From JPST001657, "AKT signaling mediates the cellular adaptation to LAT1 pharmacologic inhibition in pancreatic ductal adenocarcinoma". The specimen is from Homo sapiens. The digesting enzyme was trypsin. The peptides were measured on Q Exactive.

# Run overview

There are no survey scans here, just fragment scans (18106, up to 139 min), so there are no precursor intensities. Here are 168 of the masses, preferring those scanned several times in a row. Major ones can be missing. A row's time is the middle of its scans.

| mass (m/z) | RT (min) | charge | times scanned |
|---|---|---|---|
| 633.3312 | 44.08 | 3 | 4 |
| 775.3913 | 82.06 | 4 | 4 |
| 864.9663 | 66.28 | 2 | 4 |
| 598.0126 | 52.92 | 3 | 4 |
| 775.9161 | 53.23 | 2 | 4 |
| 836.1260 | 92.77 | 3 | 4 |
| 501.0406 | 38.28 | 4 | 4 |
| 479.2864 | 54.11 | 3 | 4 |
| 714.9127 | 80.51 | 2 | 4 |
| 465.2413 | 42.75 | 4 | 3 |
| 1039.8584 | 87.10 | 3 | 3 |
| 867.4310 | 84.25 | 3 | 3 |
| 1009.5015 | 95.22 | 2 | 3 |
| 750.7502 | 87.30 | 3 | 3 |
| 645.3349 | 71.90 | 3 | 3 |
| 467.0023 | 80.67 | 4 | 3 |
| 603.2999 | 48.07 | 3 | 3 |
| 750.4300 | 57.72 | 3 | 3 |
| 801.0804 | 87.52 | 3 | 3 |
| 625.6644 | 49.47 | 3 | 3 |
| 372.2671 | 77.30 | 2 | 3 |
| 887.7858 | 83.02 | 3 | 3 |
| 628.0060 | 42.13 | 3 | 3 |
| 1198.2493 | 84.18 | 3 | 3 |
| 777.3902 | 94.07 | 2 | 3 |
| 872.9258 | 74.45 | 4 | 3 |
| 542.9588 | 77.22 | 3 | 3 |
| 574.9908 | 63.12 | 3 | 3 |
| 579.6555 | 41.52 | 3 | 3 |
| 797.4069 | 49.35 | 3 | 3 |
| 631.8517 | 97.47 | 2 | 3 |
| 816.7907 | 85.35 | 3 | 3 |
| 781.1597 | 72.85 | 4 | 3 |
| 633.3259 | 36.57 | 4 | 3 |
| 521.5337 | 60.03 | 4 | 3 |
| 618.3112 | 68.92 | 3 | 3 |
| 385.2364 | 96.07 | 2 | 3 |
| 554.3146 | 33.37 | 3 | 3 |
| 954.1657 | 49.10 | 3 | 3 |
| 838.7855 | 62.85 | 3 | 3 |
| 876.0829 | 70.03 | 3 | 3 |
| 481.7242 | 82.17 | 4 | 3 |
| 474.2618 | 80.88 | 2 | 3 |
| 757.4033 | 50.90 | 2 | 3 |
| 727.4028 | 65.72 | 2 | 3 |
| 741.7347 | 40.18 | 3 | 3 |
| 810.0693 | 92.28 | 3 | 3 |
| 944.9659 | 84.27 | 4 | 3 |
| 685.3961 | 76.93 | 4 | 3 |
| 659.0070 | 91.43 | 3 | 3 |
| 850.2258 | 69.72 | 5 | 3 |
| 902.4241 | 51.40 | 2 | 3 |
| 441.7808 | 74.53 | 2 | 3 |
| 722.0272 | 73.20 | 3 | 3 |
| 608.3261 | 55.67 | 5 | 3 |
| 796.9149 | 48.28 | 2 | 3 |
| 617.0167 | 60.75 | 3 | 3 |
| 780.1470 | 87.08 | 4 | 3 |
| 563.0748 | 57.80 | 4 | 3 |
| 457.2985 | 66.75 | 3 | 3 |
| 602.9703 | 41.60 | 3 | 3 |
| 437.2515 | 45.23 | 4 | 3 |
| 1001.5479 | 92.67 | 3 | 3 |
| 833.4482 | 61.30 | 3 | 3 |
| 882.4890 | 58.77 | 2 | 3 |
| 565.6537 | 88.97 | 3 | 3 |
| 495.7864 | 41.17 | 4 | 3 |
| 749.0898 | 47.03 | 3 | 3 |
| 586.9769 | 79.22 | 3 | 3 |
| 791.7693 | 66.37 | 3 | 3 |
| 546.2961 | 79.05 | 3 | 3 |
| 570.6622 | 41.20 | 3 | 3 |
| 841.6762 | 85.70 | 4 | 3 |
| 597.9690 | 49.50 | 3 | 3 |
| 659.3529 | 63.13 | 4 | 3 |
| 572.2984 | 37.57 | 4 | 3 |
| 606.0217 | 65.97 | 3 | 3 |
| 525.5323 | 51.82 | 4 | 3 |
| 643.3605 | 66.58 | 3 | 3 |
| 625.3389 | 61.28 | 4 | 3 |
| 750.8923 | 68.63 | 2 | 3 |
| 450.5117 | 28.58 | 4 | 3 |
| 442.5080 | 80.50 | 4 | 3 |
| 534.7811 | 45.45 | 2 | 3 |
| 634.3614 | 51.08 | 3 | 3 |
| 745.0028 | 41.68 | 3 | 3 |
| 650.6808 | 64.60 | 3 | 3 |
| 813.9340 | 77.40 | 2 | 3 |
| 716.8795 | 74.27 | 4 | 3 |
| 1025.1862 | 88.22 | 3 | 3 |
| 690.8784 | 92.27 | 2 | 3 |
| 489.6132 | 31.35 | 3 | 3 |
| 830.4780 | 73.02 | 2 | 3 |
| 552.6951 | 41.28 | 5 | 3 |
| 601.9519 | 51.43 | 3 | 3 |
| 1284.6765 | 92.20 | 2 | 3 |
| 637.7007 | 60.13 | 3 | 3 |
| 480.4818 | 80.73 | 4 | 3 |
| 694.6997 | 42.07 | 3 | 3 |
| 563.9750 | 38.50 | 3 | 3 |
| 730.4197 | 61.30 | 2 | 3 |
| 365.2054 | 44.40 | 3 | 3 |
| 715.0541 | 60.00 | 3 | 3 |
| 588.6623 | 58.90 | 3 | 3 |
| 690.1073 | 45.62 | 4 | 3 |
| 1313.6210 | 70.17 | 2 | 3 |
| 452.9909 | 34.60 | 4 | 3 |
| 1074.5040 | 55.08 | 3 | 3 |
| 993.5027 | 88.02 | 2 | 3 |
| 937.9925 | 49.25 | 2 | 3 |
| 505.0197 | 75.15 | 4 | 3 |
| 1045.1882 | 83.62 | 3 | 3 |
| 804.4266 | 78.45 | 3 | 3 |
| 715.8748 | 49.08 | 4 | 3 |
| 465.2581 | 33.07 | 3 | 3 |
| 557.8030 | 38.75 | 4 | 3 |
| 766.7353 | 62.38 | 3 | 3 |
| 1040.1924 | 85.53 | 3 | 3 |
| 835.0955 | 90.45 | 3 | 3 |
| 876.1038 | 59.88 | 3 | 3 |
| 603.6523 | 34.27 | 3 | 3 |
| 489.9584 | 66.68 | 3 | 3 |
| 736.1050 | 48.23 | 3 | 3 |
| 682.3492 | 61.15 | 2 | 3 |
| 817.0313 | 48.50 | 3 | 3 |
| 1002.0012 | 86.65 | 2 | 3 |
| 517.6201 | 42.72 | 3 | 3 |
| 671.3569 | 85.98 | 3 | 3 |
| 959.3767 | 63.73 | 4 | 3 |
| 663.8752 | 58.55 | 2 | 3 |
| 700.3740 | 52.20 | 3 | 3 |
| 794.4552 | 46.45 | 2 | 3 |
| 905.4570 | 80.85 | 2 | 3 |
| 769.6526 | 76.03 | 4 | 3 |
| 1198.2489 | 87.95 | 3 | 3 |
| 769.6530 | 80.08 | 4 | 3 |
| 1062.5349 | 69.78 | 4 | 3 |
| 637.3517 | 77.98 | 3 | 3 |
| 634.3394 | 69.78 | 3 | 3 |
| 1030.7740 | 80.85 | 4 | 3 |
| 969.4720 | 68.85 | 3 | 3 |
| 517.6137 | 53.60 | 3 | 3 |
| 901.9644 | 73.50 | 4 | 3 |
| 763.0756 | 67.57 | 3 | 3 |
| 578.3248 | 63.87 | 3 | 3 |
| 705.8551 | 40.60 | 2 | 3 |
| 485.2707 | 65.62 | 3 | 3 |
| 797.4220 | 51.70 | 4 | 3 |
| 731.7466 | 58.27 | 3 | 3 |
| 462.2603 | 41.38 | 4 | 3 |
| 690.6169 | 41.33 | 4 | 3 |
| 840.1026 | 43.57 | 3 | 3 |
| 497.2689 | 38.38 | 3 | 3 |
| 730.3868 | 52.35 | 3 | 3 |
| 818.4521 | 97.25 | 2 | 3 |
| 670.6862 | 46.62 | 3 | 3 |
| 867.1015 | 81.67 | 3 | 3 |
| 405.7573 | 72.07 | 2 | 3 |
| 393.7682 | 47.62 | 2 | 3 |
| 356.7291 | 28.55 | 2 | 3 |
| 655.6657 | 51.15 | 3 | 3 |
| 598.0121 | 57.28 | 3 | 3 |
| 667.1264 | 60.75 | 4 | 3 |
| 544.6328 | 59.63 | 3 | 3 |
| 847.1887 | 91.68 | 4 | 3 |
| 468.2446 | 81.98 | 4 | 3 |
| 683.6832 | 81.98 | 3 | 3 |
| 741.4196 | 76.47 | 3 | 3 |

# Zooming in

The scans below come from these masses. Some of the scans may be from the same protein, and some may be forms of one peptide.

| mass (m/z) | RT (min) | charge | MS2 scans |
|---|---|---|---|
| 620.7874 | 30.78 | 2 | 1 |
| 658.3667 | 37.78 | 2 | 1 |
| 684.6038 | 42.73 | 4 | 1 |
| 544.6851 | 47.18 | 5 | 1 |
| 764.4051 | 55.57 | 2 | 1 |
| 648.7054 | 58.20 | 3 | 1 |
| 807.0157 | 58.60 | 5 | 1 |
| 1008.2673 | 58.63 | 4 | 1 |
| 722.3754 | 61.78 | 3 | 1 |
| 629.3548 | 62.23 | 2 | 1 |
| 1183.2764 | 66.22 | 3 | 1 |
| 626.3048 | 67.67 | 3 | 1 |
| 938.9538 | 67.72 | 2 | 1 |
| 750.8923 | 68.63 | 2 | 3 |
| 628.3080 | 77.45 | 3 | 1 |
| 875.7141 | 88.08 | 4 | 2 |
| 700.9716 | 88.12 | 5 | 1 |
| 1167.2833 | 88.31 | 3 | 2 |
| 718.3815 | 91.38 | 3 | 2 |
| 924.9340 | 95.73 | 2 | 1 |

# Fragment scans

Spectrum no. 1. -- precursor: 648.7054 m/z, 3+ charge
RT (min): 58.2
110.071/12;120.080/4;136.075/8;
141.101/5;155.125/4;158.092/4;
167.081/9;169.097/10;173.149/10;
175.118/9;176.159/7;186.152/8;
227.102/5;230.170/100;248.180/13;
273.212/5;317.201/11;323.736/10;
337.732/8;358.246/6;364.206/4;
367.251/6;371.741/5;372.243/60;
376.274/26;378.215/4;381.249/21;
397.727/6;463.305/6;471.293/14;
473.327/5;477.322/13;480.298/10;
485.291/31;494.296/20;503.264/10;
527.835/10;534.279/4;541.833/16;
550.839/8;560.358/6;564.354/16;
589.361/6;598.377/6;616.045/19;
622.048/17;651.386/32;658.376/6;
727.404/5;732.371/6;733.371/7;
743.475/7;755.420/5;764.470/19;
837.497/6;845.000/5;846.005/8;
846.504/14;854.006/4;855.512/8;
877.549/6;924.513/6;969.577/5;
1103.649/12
Top candidate: (+229.16)-SK(+229.16)S(+79.97)PEILSSTK(+229.16)
Confidence in the match: 99%
Peaks accounted for: 230.170 (whole tag) | 317.201 (b1) | 337.732 (b2++) | 372.243 (b3-H3PO4++) | 376.274 (y1) | 477.322 (y2) | 485.291 (b5-H3PO4++) | 534.279 (b5++) | 541.833 (b6-H3PO4++) | 564.354 (y3) | 598.377 (b7-H3PO4++) | 616.045 (precursor-H3PO4+++) | 651.386 (y4) | 743.475 (b3-H3PO4) | 764.470 (y5) | 877.549 (y6) | 969.577 (b5-H3PO4) | 1103.649 (y8)

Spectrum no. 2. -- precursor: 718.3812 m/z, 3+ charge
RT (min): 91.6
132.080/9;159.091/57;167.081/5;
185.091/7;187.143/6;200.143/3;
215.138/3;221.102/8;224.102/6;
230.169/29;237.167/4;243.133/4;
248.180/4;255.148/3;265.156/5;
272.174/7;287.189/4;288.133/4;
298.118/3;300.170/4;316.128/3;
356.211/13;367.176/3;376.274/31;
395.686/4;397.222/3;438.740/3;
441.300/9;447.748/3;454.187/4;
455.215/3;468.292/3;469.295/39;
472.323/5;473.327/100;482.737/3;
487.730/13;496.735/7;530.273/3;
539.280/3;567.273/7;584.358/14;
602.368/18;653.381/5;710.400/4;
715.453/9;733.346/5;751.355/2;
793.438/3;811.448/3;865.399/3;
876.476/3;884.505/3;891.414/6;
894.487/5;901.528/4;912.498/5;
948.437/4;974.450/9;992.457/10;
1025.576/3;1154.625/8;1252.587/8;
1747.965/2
Top candidate: (+229.16)-GS(+79.97)LPSGTTIEWLEPK(+229.16)
Confidence in the match: 99%
Peaks accounted for: 159.091 (Imm-W) | 167.081 (PS-H2O internal) | 185.091 (PS internal) | 187.143 (TI-CO internal) | 215.138 (TI internal) | 230.169 (whole tag) | 237.167 (y2++) | 243.133 (IE internal) | 272.174 (WL-CO internal) | 287.189 (b1) | 288.133 (EW-CO internal) | 298.118 (EW-H2O internal) | 300.170 (WL internal) | 316.128 (EW internal) | 356.211 (b2-H3PO4) | 376.274 (y1) | 454.187 (b2) | 469.295 (b3-H3PO4) | 473.327 (y2) | 539.280 (a3) | 567.273 (b3) | 584.358 (y3-H2O) | 602.368 (y3) | 653.381 (b5-H3PO4) | 710.400 (b6-H3PO4) | 715.453 (y4) | 733.346 (b5-H2O) | 751.355 (b5) | 811.448 (b7-H3PO4) | 884.505 (y5-NH3) | 891.414 (b7-H2O) | 901.528 (y5) | 912.498 (b8-H3PO4) | 992.457 (b8-H2O) | 1025.576 (b9-H3PO4) | 1154.625 (b10-H3PO4) | 1252.587 (b10)

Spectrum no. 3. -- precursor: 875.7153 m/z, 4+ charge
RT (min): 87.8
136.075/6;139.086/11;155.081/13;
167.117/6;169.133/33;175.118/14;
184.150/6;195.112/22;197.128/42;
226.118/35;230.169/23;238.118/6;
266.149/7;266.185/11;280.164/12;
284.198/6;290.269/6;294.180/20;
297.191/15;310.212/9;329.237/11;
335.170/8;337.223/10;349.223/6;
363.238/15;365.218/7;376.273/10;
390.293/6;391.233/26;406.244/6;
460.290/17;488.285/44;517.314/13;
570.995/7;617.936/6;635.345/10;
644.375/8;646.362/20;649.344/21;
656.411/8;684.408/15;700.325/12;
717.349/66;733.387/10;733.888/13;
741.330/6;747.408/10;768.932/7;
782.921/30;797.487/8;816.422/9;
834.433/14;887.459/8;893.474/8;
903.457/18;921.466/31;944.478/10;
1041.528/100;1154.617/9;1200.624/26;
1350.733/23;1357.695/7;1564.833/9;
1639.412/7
Top candidate: (+229.16)-VSTETSSPLS(+79.97)PPAVPPPPVPVLPGAVPSQTER
Confidence in the match: 95%
Close rivals: (+229.16)-VSTETSS(+79.97)PLSPPAVPPPPVPVLPGAVPSQTER (confidence 5%)
The fragments leave the site open.
Peaks accounted for (first sequence): 175.118 (y1) | 226.118 (PGA internal) | 230.169 (whole tag) | 266.149 (PPA internal) | 294.180 (VPP internal) | 310.212 (PVL internal) | 329.237 (b1) | 365.218 (PPAV internal) | 391.233 (VPPP internal) | 488.285 (PPPPV internal) | 517.314 (b3) | 646.362 (b4) | 700.325 (y6-NH3) | 717.349 (y6) | 747.408 (b5) | 816.422 (y7) | 834.433 (b6) | 887.459 (y8) | 893.474 (a7) | 903.457 (b7-H2O) | 921.466 (b7) | 944.478 (y9) | 1041.528 (y10) | 1154.617 (y11) | 1200.624 (b10-H3PO4) | 1350.733 (y13) | 1564.833 (b14-H3PO4)

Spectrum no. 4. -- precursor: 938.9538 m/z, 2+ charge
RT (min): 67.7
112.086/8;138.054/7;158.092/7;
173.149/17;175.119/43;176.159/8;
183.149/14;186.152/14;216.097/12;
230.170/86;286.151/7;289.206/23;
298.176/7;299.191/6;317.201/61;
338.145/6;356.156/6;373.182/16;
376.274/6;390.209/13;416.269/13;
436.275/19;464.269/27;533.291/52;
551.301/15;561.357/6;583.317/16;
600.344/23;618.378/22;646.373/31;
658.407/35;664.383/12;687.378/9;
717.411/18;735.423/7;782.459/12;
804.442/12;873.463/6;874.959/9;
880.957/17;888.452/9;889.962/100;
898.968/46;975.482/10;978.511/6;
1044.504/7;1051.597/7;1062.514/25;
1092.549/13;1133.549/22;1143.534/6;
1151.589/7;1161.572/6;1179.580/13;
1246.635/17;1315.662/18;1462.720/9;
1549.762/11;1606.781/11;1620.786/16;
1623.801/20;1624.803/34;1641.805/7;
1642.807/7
Top candidate: (+229.16)-SFS(+79.97)LASSSNSPISQR
Confidence in the match: 95%
Close rivals: (+229.16)-SFSLAS(+79.97)SSNSPISQR (confidence 5%)
The fragments leave the site open.
Peaks accounted for (first sequence): 112.086 (Imm-R-NH3) | 158.092 (y1-NH3) | 175.119 (y1) | 216.097 (SQ internal) | 230.170 (whole tag) | 286.151 (y2-NH3) | 289.206 (a1) | 298.176 (SPI internal) | 317.201 (b1) | 373.182 (y3-NH3) | 390.209 (y3) | 436.275 (a2) | 464.269 (b2) | 533.291 (b3-H3PO4) | 583.317 (y5-NH3) | 600.344 (y5) | 646.373 (b4-H3PO4) | 687.378 (y6) | 717.411 (b5-H3PO4) | 804.442 (b6-H3PO4) | 888.452 (y8) | 889.962 (precursor-H3PO4++) | 975.482 (y9) | 978.511 (b8-H3PO4) | 1044.504 (y10-H2O) | 1062.514 (y10) | 1092.549 (b9-H3PO4) | 1133.549 (y11) | 1179.580 (b10-H3PO4) | 1246.635 (y12) | 1315.662 (y13-H3PO4) | 1462.720 (y14-H3PO4)

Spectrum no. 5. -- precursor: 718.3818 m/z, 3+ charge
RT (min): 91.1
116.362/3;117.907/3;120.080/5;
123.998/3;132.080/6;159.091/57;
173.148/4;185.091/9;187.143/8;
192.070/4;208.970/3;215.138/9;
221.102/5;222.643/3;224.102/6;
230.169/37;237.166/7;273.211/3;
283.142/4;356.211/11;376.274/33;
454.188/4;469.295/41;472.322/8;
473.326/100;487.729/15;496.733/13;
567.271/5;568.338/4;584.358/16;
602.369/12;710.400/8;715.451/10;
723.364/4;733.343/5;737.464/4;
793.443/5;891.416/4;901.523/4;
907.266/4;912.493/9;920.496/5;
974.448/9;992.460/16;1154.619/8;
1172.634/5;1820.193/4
The same precursor as scan 2. Shared peaks include scan 2's b2, b3, y1, y2, y2++, y3, y4 and y5.
Top candidate: (+229.16)-GS(+79.97)LPSGTTIEWLEPK(+229.16)
Confidence in the match: 99%
Peaks accounted for: 159.091 (Imm-W) | 185.091 (PS internal) | 187.143 (TI-CO internal) | 215.138 (TI internal) | 230.169 (whole tag) | 237.166 (y2++) | 356.211 (b2-H3PO4) | 376.274 (y1) | 454.188 (b2) | 469.295 (b3-H3PO4) | 473.326 (y2) | 567.271 (b3) | 584.358 (y3-H2O) | 602.369 (y3) | 710.400 (b6-H3PO4) | 715.451 (y4) | 733.343 (b5-H2O) | 891.416 (b7-H2O) | 901.523 (y5) | 912.493 (b8-H3PO4) | 992.460 (b8-H2O) | 1154.619 (b10-H3PO4)

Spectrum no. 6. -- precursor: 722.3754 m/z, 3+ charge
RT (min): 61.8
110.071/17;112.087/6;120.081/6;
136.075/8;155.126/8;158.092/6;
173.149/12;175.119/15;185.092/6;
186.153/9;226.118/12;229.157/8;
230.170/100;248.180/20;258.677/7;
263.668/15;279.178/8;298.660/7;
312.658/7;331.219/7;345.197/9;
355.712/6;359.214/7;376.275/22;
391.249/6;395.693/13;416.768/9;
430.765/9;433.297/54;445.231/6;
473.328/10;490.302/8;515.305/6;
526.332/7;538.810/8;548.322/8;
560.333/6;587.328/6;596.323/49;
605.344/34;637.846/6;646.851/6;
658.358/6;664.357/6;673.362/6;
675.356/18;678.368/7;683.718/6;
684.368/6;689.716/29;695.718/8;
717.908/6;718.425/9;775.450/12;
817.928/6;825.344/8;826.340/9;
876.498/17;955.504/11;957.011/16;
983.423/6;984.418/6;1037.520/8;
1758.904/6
Top candidate: (+229.16)-EK(+229.16)GSFS(+79.97)DTGLGDGK(+229.16)
Confidence in the match: 90%
Close rivals: (+229.16)-EK(+229.16)GS(+79.97)FSDTGLGDGK(+229.16) (confidence 10%)
The fragments leave the site open.
Peaks accounted for (first sequence): 120.081 (Imm-F) | 230.170 (whole tag) | 331.219 (a1) | 359.214 (b1) | 376.275 (y1) | 430.765 (b4++) | 433.297 (y2) | 538.810 (b6-H3PO4++) | 548.322 (y3) | 596.323 (b7-H3PO4++) | 605.344 (y4) | 646.851 (b8-H3PO4++) | 675.356 (b9-H3PO4++) | 689.716 (precursor-H3PO4+++) | 718.425 (y5) | 775.450 (y6) | 817.928 (b12-H3PO4++) | 876.498 (y7)

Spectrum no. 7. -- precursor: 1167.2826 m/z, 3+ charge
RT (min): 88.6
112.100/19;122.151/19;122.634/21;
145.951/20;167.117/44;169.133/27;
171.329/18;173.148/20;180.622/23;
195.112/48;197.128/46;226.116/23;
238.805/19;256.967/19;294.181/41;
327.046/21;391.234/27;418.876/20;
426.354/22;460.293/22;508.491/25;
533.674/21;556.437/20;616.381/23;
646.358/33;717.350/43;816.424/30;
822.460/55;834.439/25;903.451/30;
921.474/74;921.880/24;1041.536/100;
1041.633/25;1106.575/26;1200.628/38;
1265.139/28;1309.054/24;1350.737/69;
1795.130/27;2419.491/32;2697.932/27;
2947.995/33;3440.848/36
The same neutral mass as scan 3, in a different charge state. Recurring here: scan 3's b4, b6, b7, y6, y7, y10 and y13.
Top candidate: (+229.16)-VSTETSSPLS(+79.97)PPAVPPPPVPVLPGAVPSQTER
Confidence in the match: 90%
Peaks accounted for: 294.181 (VPP internal) | 391.234 (VPPP internal) | 646.358 (b4) | 717.350 (y6) | 816.424 (y7) | 822.460 (y16++) | 834.439 (b6) | 903.451 (b7-H2O) | 921.474 (b7) | 1041.536 (y10) | 1200.628 (b10-H3PO4) | 1350.737 (y13)

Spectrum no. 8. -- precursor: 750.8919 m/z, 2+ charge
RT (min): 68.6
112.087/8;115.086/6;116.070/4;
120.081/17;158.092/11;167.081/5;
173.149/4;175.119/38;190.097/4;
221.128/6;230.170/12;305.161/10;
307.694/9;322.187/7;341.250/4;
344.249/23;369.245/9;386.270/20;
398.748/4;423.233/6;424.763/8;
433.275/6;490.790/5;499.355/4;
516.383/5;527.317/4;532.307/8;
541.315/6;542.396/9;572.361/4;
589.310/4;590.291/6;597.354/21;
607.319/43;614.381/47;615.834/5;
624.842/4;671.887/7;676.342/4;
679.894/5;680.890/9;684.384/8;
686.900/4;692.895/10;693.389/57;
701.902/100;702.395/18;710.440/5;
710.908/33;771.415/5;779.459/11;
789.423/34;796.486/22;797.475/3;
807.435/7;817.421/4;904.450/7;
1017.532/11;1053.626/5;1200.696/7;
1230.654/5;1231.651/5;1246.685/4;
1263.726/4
Top candidate: (+229.16)-RIDIS(+79.97)PSTFR
Confidence in the match: 99%
Peaks accounted for: 112.087 (Imm-R-NH3) | 120.081 (Imm-F) | 158.092 (y1-NH3) | 175.119 (y1) | 230.170 (whole tag) | 305.161 (y2-NH3) | 322.187 (y2) | 386.270 (b1) | 398.748 (b5-H3PO4++) | 423.233 (y3) | 490.790 (b7-H3PO4++) | 499.355 (b2) | 541.315 (b8-H3PO4++) | 589.310 (y5-H2O) | 597.354 (b3-NH3) | 607.319 (y5) | 614.381 (b3) | 676.342 (y6-H3PO4) | 701.902 (precursor-H3PO4++) | 710.440 (b4-NH3) | 789.423 (y7-H3PO4) | 796.486 (b5-H3PO4) | 904.450 (y8-H3PO4) | 1017.532 (y9-H3PO4)

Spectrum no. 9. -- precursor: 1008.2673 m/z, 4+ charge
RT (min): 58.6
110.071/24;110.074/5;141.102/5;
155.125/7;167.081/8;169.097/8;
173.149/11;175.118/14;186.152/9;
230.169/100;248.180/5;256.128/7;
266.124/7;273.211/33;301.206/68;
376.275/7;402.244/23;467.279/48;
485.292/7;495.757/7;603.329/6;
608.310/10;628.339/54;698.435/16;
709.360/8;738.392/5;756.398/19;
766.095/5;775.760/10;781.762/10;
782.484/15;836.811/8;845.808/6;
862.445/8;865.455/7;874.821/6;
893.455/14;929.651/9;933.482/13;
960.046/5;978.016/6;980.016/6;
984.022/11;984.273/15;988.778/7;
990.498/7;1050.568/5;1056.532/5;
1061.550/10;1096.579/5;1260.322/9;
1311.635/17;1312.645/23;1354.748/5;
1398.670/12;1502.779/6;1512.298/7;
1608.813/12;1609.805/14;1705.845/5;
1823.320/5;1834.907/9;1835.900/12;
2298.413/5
Top candidate: (+229.16)-APS(+79.97)PTSSAGEEGTK(+229.16)K(+229.16)PEPLSPASYHQPEGVAR
Confidence in the match: 30%
Close rivals: (+229.16)-APSPTS(+79.97)SAGEEGTK(+229.16)K(+229.16)PEPLSPASYHQPEGVAR (confidence 20%); (+229.16)-APSPT(+79.97)SSAGEEGTK(+229.16)K(+229.16)PEPLSPASYHQPEGVAR (confidence 20%); (+229.16)-APSPTSS(+79.97)AGEEGTK(+229.16)K(+229.16)PEPLSPASYHQPEGVAR (confidence 15%)
The fragments leave the site open.
Peaks accounted for (first sequence): 110.071 (Imm-H) | 141.102 (PA-CO internal) | 169.097 (PA internal) | 175.118 (y1) | 230.169 (whole tag) | 256.128 (SPA internal) | 266.124 (HQ internal) | 273.211 (a1) | 301.206 (b1) | 402.244 (y4) | 467.279 (b3-H3PO4) | 628.339 (y6) | 738.392 (y7-H2O) | 756.398 (y7) | 893.455 (y8) | 1096.579 (y18++) | 1311.635 (y12) | 1312.645 (y12 iso1) | 1398.670 (y13) | 1608.813 (y15) | 1609.805 (y15 iso1) | 1834.907 (y17) | 1835.900 (y17 iso1)

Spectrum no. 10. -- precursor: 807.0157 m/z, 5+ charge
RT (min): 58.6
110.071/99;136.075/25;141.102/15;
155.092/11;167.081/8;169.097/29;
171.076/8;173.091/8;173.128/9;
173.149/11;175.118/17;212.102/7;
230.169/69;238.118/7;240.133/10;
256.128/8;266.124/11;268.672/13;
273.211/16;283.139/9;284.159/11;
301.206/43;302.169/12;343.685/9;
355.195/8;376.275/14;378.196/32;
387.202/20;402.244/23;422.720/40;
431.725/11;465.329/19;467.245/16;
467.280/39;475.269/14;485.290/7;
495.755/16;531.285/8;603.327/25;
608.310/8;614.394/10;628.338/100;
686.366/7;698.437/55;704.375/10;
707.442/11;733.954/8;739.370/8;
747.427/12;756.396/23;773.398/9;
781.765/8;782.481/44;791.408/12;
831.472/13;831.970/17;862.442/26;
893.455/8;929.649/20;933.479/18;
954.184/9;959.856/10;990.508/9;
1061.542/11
Top candidate: (+229.16)-APS(+79.97)PTSSAGEEGTK(+229.16)K(+229.16)PEPLSPASYHQPEGVAR via the M+1 peak
Confidence in the match: 20%
Close rivals: (+229.16)-APSPT(+79.97)SSAGEEGTK(+229.16)K(+229.16)PEPLSPASYHQPEGVAR via the M+1 peak (confidence 20%); (+229.16)-APSPTS(+79.97)SAGEEGTK(+229.16)K(+229.16)PEPLSPASYHQPEGVAR via the M+1 peak (confidence 15%); (+229.16)-APSPTSSAGEEGTK(+229.16)K(+229.16)PEPLSPASY(+79.97)HQPEGVAR via the M+1 peak (confidence 15%)
The fragments leave the site open.
Peaks accounted for (first sequence): 110.071 (Imm-H) | 136.075 (Imm-Y) | 175.118 (y1) | 230.169 (whole tag) | 238.118 (SPA-H2O internal) | 256.128 (SPA internal) | 273.211 (a1) | 301.206 (b1) | 402.244 (y4) | 467.280 (b3-H3PO4) | 531.285 (y5) | 628.338 (y6) | 739.370 (y7-NH3) | 756.396 (y7) | 893.455 (y8)

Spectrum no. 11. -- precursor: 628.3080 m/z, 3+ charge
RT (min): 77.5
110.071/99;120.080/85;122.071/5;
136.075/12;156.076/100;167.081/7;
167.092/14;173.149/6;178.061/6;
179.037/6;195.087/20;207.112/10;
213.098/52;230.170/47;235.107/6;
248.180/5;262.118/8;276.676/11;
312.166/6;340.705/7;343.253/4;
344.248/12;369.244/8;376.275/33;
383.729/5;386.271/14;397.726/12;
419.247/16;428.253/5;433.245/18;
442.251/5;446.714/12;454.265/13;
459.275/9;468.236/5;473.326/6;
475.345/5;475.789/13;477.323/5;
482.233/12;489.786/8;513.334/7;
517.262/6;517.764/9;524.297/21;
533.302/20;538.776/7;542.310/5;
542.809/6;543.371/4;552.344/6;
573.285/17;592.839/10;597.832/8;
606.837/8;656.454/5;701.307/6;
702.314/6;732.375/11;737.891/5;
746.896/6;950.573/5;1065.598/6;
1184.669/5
Top candidate: (+229.16)-RPS(+79.97)QNAISFFNVGH
Confidence in the match: 99%
Peaks accounted for: 110.071 (Imm-H) | 120.080 (Imm-F) | 156.076 (y1) | 195.087 (y2-H2O) | 207.112 (SF-CO internal) | 213.098 (y2) | 230.170 (whole tag) | 235.107 (SF internal) | 262.118 (FN internal) | 276.676 (b3-H3PO4++) | 312.166 (y3) | 340.705 (b4-H3PO4++) | 386.271 (b1) | 397.726 (b5-H3PO4++) | 433.245 (b6-H3PO4++) | 446.714 (b5++) | 482.233 (b6++) | 489.786 (b7-H3PO4++) | 533.302 (b8-H3PO4++) | 538.776 (b7++) | 552.344 (b3-H3PO4) | 606.837 (b9-H3PO4++) | 1065.598 (b8-H3PO4)

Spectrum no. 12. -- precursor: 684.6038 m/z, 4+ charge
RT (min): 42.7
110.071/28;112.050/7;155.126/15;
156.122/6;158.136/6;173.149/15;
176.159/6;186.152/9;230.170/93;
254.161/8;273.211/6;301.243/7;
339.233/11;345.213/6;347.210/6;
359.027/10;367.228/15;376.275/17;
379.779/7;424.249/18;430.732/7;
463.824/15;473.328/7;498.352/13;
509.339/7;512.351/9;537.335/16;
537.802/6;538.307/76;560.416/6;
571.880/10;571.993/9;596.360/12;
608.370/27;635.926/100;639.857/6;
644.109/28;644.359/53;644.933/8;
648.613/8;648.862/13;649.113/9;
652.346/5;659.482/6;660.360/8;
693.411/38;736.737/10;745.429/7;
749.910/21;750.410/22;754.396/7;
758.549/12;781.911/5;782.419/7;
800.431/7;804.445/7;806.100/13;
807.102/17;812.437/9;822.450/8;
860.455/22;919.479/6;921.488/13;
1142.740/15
Top candidate: (+229.16)-HGLAHDEM(+15.99)K(+229.16)S(+79.97)PREPGYK(+229.16)
Confidence in the match: 99%
Peaks accounted for: 110.071 (Imm-H) | 230.170 (whole tag) | 339.233 (a1) | 347.210 (y4++) | 367.228 (b1) | 376.275 (y1) | 424.249 (b2) | 430.732 (b6++) | 509.339 (a3) | 537.335 (b3) | 538.307 (y7++) | 596.360 (y3) | 608.370 (b4) | 693.411 (y4) | 745.429 (b5) | 781.911 (b10-H3PO4++) | 782.419 (b10-H3PO4++ iso1) | 800.431 (y9++) | 804.445 (y5-H2O) | 822.450 (y5) | 860.455 (b6)

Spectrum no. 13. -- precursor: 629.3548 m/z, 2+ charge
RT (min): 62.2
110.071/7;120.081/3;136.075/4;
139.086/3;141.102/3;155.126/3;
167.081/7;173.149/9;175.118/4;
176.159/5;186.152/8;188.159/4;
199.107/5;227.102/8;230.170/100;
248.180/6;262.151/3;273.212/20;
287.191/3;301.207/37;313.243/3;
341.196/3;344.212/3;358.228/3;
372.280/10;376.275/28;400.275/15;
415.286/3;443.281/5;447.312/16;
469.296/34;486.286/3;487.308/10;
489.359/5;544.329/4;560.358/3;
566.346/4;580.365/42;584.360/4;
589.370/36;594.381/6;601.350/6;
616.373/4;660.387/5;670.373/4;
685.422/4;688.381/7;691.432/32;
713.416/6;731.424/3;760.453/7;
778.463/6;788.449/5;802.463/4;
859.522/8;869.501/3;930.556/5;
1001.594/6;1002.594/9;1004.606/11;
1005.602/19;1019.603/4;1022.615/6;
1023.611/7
Top candidate: (+229.16)-AVS(+79.97)PFAK(+229.16)
Confidence in the match: 99%
Peaks accounted for: 120.081 (Imm-F) | 230.170 (whole tag) | 273.212 (a1) | 301.207 (b1) | 372.280 (a2) | 376.275 (y1) | 400.275 (b2) | 447.312 (y2) | 469.296 (b3-H3PO4) | 566.346 (b4-H3PO4) | 580.365 (precursor-H3PO4++) | 594.381 (y3) | 691.432 (y4) | 713.416 (b5-H3PO4) | 760.453 (y5-H3PO4) | 859.522 (y6-H3PO4)

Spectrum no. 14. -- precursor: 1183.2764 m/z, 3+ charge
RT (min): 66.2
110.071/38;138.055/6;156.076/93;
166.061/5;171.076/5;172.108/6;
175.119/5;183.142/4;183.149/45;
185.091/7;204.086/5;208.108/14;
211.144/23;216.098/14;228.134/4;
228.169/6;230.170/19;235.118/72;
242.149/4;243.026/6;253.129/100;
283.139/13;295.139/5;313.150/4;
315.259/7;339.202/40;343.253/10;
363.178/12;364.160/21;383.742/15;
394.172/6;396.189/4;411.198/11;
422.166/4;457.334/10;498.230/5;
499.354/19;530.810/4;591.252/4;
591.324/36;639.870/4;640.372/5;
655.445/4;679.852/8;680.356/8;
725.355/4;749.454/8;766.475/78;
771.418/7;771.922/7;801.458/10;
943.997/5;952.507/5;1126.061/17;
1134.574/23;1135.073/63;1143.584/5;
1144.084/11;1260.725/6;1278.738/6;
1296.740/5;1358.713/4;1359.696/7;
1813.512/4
Top candidate: no peptide assigned

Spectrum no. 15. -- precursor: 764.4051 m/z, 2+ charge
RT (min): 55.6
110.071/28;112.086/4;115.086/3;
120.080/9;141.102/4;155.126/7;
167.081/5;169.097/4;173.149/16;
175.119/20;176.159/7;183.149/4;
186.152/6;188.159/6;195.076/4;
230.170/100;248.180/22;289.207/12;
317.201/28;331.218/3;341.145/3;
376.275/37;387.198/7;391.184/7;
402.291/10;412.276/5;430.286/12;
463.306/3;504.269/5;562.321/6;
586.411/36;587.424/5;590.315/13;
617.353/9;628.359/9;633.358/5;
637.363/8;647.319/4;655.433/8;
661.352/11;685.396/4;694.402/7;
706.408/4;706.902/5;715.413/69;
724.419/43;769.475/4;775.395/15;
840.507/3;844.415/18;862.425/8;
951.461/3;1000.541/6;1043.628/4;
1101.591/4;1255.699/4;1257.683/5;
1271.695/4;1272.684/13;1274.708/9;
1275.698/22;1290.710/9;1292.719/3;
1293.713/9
Top candidate: (+229.16)-SIC(+57.02)ANS(+79.97)PIK(+229.16)
Confidence in the match: 99%
Peaks accounted for: 230.170 (whole tag) | 289.207 (a1) | 317.201 (b1) | 376.275 (y1) | 402.291 (a2) | 412.276 (b2-H2O) | 430.286 (b2) | 562.321 (a3) | 586.411 (y3) | 590.315 (b3) | 633.358 (a4) | 655.433 (y4-H3PO4) | 661.352 (b4) | 715.413 (precursor-H3PO4++) | 769.475 (y5-H3PO4) | 775.395 (b5) | 840.507 (y6-H3PO4) | 844.415 (b6-H3PO4) | 1000.541 (y7-H3PO4)

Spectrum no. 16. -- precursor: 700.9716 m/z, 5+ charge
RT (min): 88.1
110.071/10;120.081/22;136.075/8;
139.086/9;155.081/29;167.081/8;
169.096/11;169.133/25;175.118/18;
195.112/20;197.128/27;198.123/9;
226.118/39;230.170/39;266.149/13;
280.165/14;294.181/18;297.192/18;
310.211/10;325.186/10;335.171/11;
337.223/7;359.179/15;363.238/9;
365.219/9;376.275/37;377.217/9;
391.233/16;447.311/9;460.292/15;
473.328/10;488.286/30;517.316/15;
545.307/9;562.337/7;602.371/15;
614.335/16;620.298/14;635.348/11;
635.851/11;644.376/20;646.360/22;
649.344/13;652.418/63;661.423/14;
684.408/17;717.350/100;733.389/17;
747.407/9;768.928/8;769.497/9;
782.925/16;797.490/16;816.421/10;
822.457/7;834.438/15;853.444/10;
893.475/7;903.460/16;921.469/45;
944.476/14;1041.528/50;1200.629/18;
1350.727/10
Top candidate: (+229.16)-VSTETSSPLS(+79.97)PPAVPPPPVPVLPGAVPSQTER via the M+1 peak
Confidence in the match: 85%
Peaks accounted for: 175.118 (y1) | 226.118 (PGA internal) | 230.170 (whole tag) | 266.149 (PPA internal) | 294.181 (VPP internal) | 310.211 (PVL internal) | 325.186 (PGAV internal) | 359.179 (y6++) | 365.219 (PPAV internal) | 391.233 (VPPP internal) | 488.286 (PPPPV internal) | 517.316 (b3) | 620.298 (y5) | 646.360 (b4) | 717.350 (y6) | 747.407 (b5) | 816.421 (y7) | 822.457 (y16++) | 834.438 (b6) | 893.475 (a7) | 903.460 (b7-H2O) | 921.469 (b7) | 944.476 (y9) | 1041.528 (y10) | 1200.629 (b10-H3PO4) | 1350.727 (y13)

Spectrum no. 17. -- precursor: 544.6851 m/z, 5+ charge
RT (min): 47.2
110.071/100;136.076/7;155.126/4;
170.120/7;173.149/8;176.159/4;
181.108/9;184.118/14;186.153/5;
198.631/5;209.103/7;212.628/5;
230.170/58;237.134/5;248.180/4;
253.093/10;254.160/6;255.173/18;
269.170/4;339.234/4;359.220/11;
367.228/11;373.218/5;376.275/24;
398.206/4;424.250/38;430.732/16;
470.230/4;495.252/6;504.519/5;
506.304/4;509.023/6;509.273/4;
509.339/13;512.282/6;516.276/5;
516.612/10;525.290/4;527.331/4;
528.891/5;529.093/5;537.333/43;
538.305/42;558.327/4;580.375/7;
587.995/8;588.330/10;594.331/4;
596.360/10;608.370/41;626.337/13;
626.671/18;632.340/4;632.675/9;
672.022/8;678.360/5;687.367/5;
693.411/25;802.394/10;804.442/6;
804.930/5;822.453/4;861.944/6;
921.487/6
Compared with scan 12, this peptide measures about 16.00 Da lighter. Shared peaks include that scan's b3, b4, b6++, y1, y3, y4, y5 and y7++.
Top candidate: (+229.16)-HGLAHDEMK(+229.16)S(+79.97)PREPGYK(+229.16)
Confidence in the match: 99%
Peaks accounted for: 110.071 (Imm-H) | 136.076 (Imm-Y) | 181.108 (AH-CO internal) | 184.118 (b1++) | 209.103 (AH internal) | 212.628 (b2++) | 230.170 (whole tag) | 253.093 (HD internal) | 254.160 (PR internal) | 269.170 (b3++) | 339.234 (a1) | 367.228 (b1) | 373.218 (b5++) | 376.275 (y1) | 424.250 (b2) | 430.732 (b6++) | 495.252 (b7++) | 509.339 (a3) | 537.333 (b3) | 538.305 (y7++) | 580.375 (a4) | 596.360 (y3) | 608.370 (b4) | 693.411 (y4) | 804.442 (y5-H2O) | 822.453 (y5)

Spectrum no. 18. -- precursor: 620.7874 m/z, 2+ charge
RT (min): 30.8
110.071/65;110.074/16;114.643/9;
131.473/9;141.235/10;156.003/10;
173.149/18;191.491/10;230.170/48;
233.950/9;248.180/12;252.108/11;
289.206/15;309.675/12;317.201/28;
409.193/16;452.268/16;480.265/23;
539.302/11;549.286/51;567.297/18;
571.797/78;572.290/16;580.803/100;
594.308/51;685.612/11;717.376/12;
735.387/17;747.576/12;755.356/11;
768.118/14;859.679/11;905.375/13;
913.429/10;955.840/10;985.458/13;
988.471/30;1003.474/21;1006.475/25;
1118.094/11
Top candidate: (+229.16)-SYS(+79.97)PAHNR
Confidence in the match: 99%
Peaks accounted for: 110.071 (Imm-H) | 230.170 (whole tag) | 252.108 (HN internal) | 289.206 (a1) | 317.201 (b1) | 409.193 (y3-NH3) | 452.268 (a2) | 480.265 (b2) | 549.286 (b3-H3PO4) | 571.797 (precursor-H3PO4++) | 594.308 (y5) | 717.376 (b5-H3PO4)

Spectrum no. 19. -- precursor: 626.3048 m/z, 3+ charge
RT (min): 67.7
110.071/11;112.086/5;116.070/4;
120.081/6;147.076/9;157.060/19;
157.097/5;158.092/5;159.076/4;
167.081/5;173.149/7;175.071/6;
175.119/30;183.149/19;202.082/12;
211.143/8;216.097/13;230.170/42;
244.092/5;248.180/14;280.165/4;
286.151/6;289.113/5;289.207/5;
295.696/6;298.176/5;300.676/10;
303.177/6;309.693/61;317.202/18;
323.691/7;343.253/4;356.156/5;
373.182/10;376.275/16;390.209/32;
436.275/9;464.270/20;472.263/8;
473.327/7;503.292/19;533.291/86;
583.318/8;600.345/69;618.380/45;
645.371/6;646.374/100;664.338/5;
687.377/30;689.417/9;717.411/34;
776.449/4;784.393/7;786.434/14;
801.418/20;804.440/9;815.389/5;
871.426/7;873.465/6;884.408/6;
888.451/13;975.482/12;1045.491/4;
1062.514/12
Same neutral mass as scan 4, in a different charge state and at about the same time. Shared peaks include that scan's b2, y1, y3, y5, y6, y8, y9 and y10.
Top candidate: (+229.16)-SFS(+79.97)LASSSNSPISQR
Confidence in the match: 99%
Peaks accounted for: 112.086 (Imm-R-NH3) | 120.081 (Imm-F) | 147.076 (SS-CO internal) | 157.060 (SS-H2O internal) | 158.092 (y1-NH3) | 159.076 (AS internal) | 175.071 (SS internal) | 175.119 (y1) | 183.149 (PI-CO internal) | 202.082 (SN internal) | 211.143 (PI internal) | 216.097 (SQ internal) | 230.170 (whole tag) | 280.165 (SPI-H2O internal) | 286.151 (y2-NH3) | 289.113 (SSN internal) | 289.207 (a1) | 298.176 (SPI internal) | 300.676 (y5++) | 303.177 (y2) | 317.202 (b1) | 373.182 (y3-NH3) | 390.209 (y3) | 436.275 (a2) | 464.270 (b2) | 503.292 (y4) | 533.291 (b3-H3PO4) | 583.318 (y5-NH3) | 600.345 (y5) | 646.374 (b4-H3PO4) | 687.377 (y6) | 717.411 (b5-H3PO4) | 784.393 (y7-NH3) | 801.418 (y7) | 804.440 (b6-H3PO4) | 815.389 (b5) | 871.426 (y8-NH3) | 884.408 (b6-H2O) | 888.451 (y8) | 975.482 (y9) | 1045.491 (y10-NH3) | 1062.514 (y10)

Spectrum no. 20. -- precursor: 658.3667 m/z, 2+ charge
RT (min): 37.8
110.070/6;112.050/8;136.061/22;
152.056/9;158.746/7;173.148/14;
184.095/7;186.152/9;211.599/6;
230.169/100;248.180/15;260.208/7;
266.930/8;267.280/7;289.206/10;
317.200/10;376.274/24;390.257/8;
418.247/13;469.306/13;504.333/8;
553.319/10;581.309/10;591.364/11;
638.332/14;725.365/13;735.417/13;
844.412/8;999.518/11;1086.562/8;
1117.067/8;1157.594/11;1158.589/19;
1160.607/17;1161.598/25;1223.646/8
Top candidate: (+229.16)-STYGSSQK(+229.16)
Confidence in the match: 99%
Peaks accounted for: 230.169 (whole tag) | 289.206 (a1) | 317.200 (b1) | 376.274 (y1) | 390.257 (a2) | 418.247 (b2) | 504.333 (y2) | 553.319 (a3) | 581.309 (b3) | 591.364 (y3) | 638.332 (b4) | 725.365 (b5) | 735.417 (y5) | 999.518 (y7)

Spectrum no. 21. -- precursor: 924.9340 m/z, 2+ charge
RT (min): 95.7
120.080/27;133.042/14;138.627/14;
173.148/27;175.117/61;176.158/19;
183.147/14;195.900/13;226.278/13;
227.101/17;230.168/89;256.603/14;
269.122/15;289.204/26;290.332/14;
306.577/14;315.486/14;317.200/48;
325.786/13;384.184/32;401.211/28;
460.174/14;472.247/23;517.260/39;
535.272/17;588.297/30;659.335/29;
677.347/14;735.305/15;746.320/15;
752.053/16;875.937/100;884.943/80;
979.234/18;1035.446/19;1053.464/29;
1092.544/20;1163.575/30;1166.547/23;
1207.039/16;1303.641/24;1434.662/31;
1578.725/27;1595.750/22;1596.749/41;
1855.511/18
Top candidate: (+229.16)-SMS(+79.97)AAFC(+57.02)SLLAPER
Confidence in the match: 95%
Peaks accounted for: 120.080 (Imm-F) | 133.042 (Imm-C(cam)) | 175.117 (y1) | 227.101 (PE internal) | 230.168 (whole tag) | 289.204 (a1) | 317.200 (b1) | 384.184 (y3-NH3) | 401.211 (y3) | 472.247 (y4) | 517.260 (b3-H3PO4) | 588.297 (b4-H3PO4) | 659.335 (b5-H3PO4) | 875.937 (precursor-H3PO4++) | 1053.464 (b8-H3PO4) | 1092.544 (y9) | 1163.575 (y10) | 1166.547 (b9-H3PO4) | 1303.641 (y12-H3PO4) | 1434.662 (y13-H3PO4)

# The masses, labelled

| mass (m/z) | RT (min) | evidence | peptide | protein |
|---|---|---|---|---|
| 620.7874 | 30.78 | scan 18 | (+229.16)-SYS(+79.97)PAHNR | THRAP3 |
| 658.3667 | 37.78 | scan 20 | (+229.16)-STYGSSQK(+229.16) | THRAP3 |
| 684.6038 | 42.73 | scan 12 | (+229.16)-HGLAHDEM(+15.99)K(+229.16)S(+79.97)PREPGYK(+229.16) | THRAP3 |
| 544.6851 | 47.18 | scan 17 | (+229.16)-HGLAHDEMK(+229.16)S(+79.97)PREPGYK(+229.16) | THRAP3 |
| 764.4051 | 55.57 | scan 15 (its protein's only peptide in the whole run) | (+229.16)-SIC(+57.02)ANS(+79.97)PIK(+229.16) | ERI2 (rests on one peptide) |
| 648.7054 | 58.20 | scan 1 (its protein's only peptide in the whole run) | (+229.16)-SK(+229.16)S(+79.97)PEILSSTK(+229.16) | IQCC (rests on one peptide) |
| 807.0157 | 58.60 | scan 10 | (+229.16)-APS(+79.97)PTSSAGEEGTK(+229.16)K(+229.16)PEPLSPASYHQPEGVAR via the M+1 peak (only a guess) | MTCL2, if the peptide is right |
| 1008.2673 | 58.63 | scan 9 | (+229.16)-APS(+79.97)PTSSAGEEGTK(+229.16)K(+229.16)PEPLSPASYHQPEGVAR (site uncertain) | MTCL2 |
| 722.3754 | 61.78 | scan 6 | (+229.16)-EK(+229.16)GSFS(+79.97)DTGLGDGK(+229.16) (site uncertain) | THRAP3 |
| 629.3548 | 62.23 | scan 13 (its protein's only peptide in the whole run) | (+229.16)-AVS(+79.97)PFAK(+229.16) | INPP5F (rests on one peptide) |
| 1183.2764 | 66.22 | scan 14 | unlabelled | - |
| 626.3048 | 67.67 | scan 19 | (+229.16)-SFS(+79.97)LASSSNSPISQR | OSBPL11 |
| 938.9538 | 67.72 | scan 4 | (+229.16)-SFS(+79.97)LASSSNSPISQR (site uncertain) | OSBPL11 |
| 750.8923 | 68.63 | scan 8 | (+229.16)-RIDIS(+79.97)PSTFR | THRAP3 |
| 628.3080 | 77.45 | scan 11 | (+229.16)-RPS(+79.97)QNAISFFNVGH | OSBPL11 |
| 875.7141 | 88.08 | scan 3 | (+229.16)-VSTETSSPLS(+79.97)PPAVPPPPVPVLPGAVPSQTER (site uncertain) | RIN1 |
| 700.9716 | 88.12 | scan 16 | (+229.16)-VSTETSSPLS(+79.97)PPAVPPPPVPVLPGAVPSQTER via the M+1 peak | RIN1 |
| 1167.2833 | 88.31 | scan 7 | (+229.16)-VSTETSSPLS(+79.97)PPAVPPPPVPVLPGAVPSQTER | RIN1 |
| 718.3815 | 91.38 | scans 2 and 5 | (+229.16)-GS(+79.97)LPSGTTIEWLEPK(+229.16) | OSBPL11 |
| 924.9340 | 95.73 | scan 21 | (+229.16)-SMS(+79.97)AAFC(+57.02)SLLAPER | RIN1 |

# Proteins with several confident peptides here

- Scans 2, 4, 5, 11 and 19: 3 peptides of Oxysterol-binding protein-related protein 11 (OSBPL11, Q9BXB4). These scans cover residues 172-200 and 285-299 of its 747 residues.
- Scans 3, 7, 16 and 21: 2 peptides of Ras and Rab interactor 1 (RIN1, Q13671). These scans cover residues 249-280 and 349-362 of its 783 residues.
- Scans 6, 8, 12, 17, 18 and 20: 5 peptides of Thyroid hormone receptor-associated protein 3 (THRAP3, Q9Y2W1). These scans cover residues 53-60, 326-333, 374-387, 678-687 and 689-705 of its 955 residues.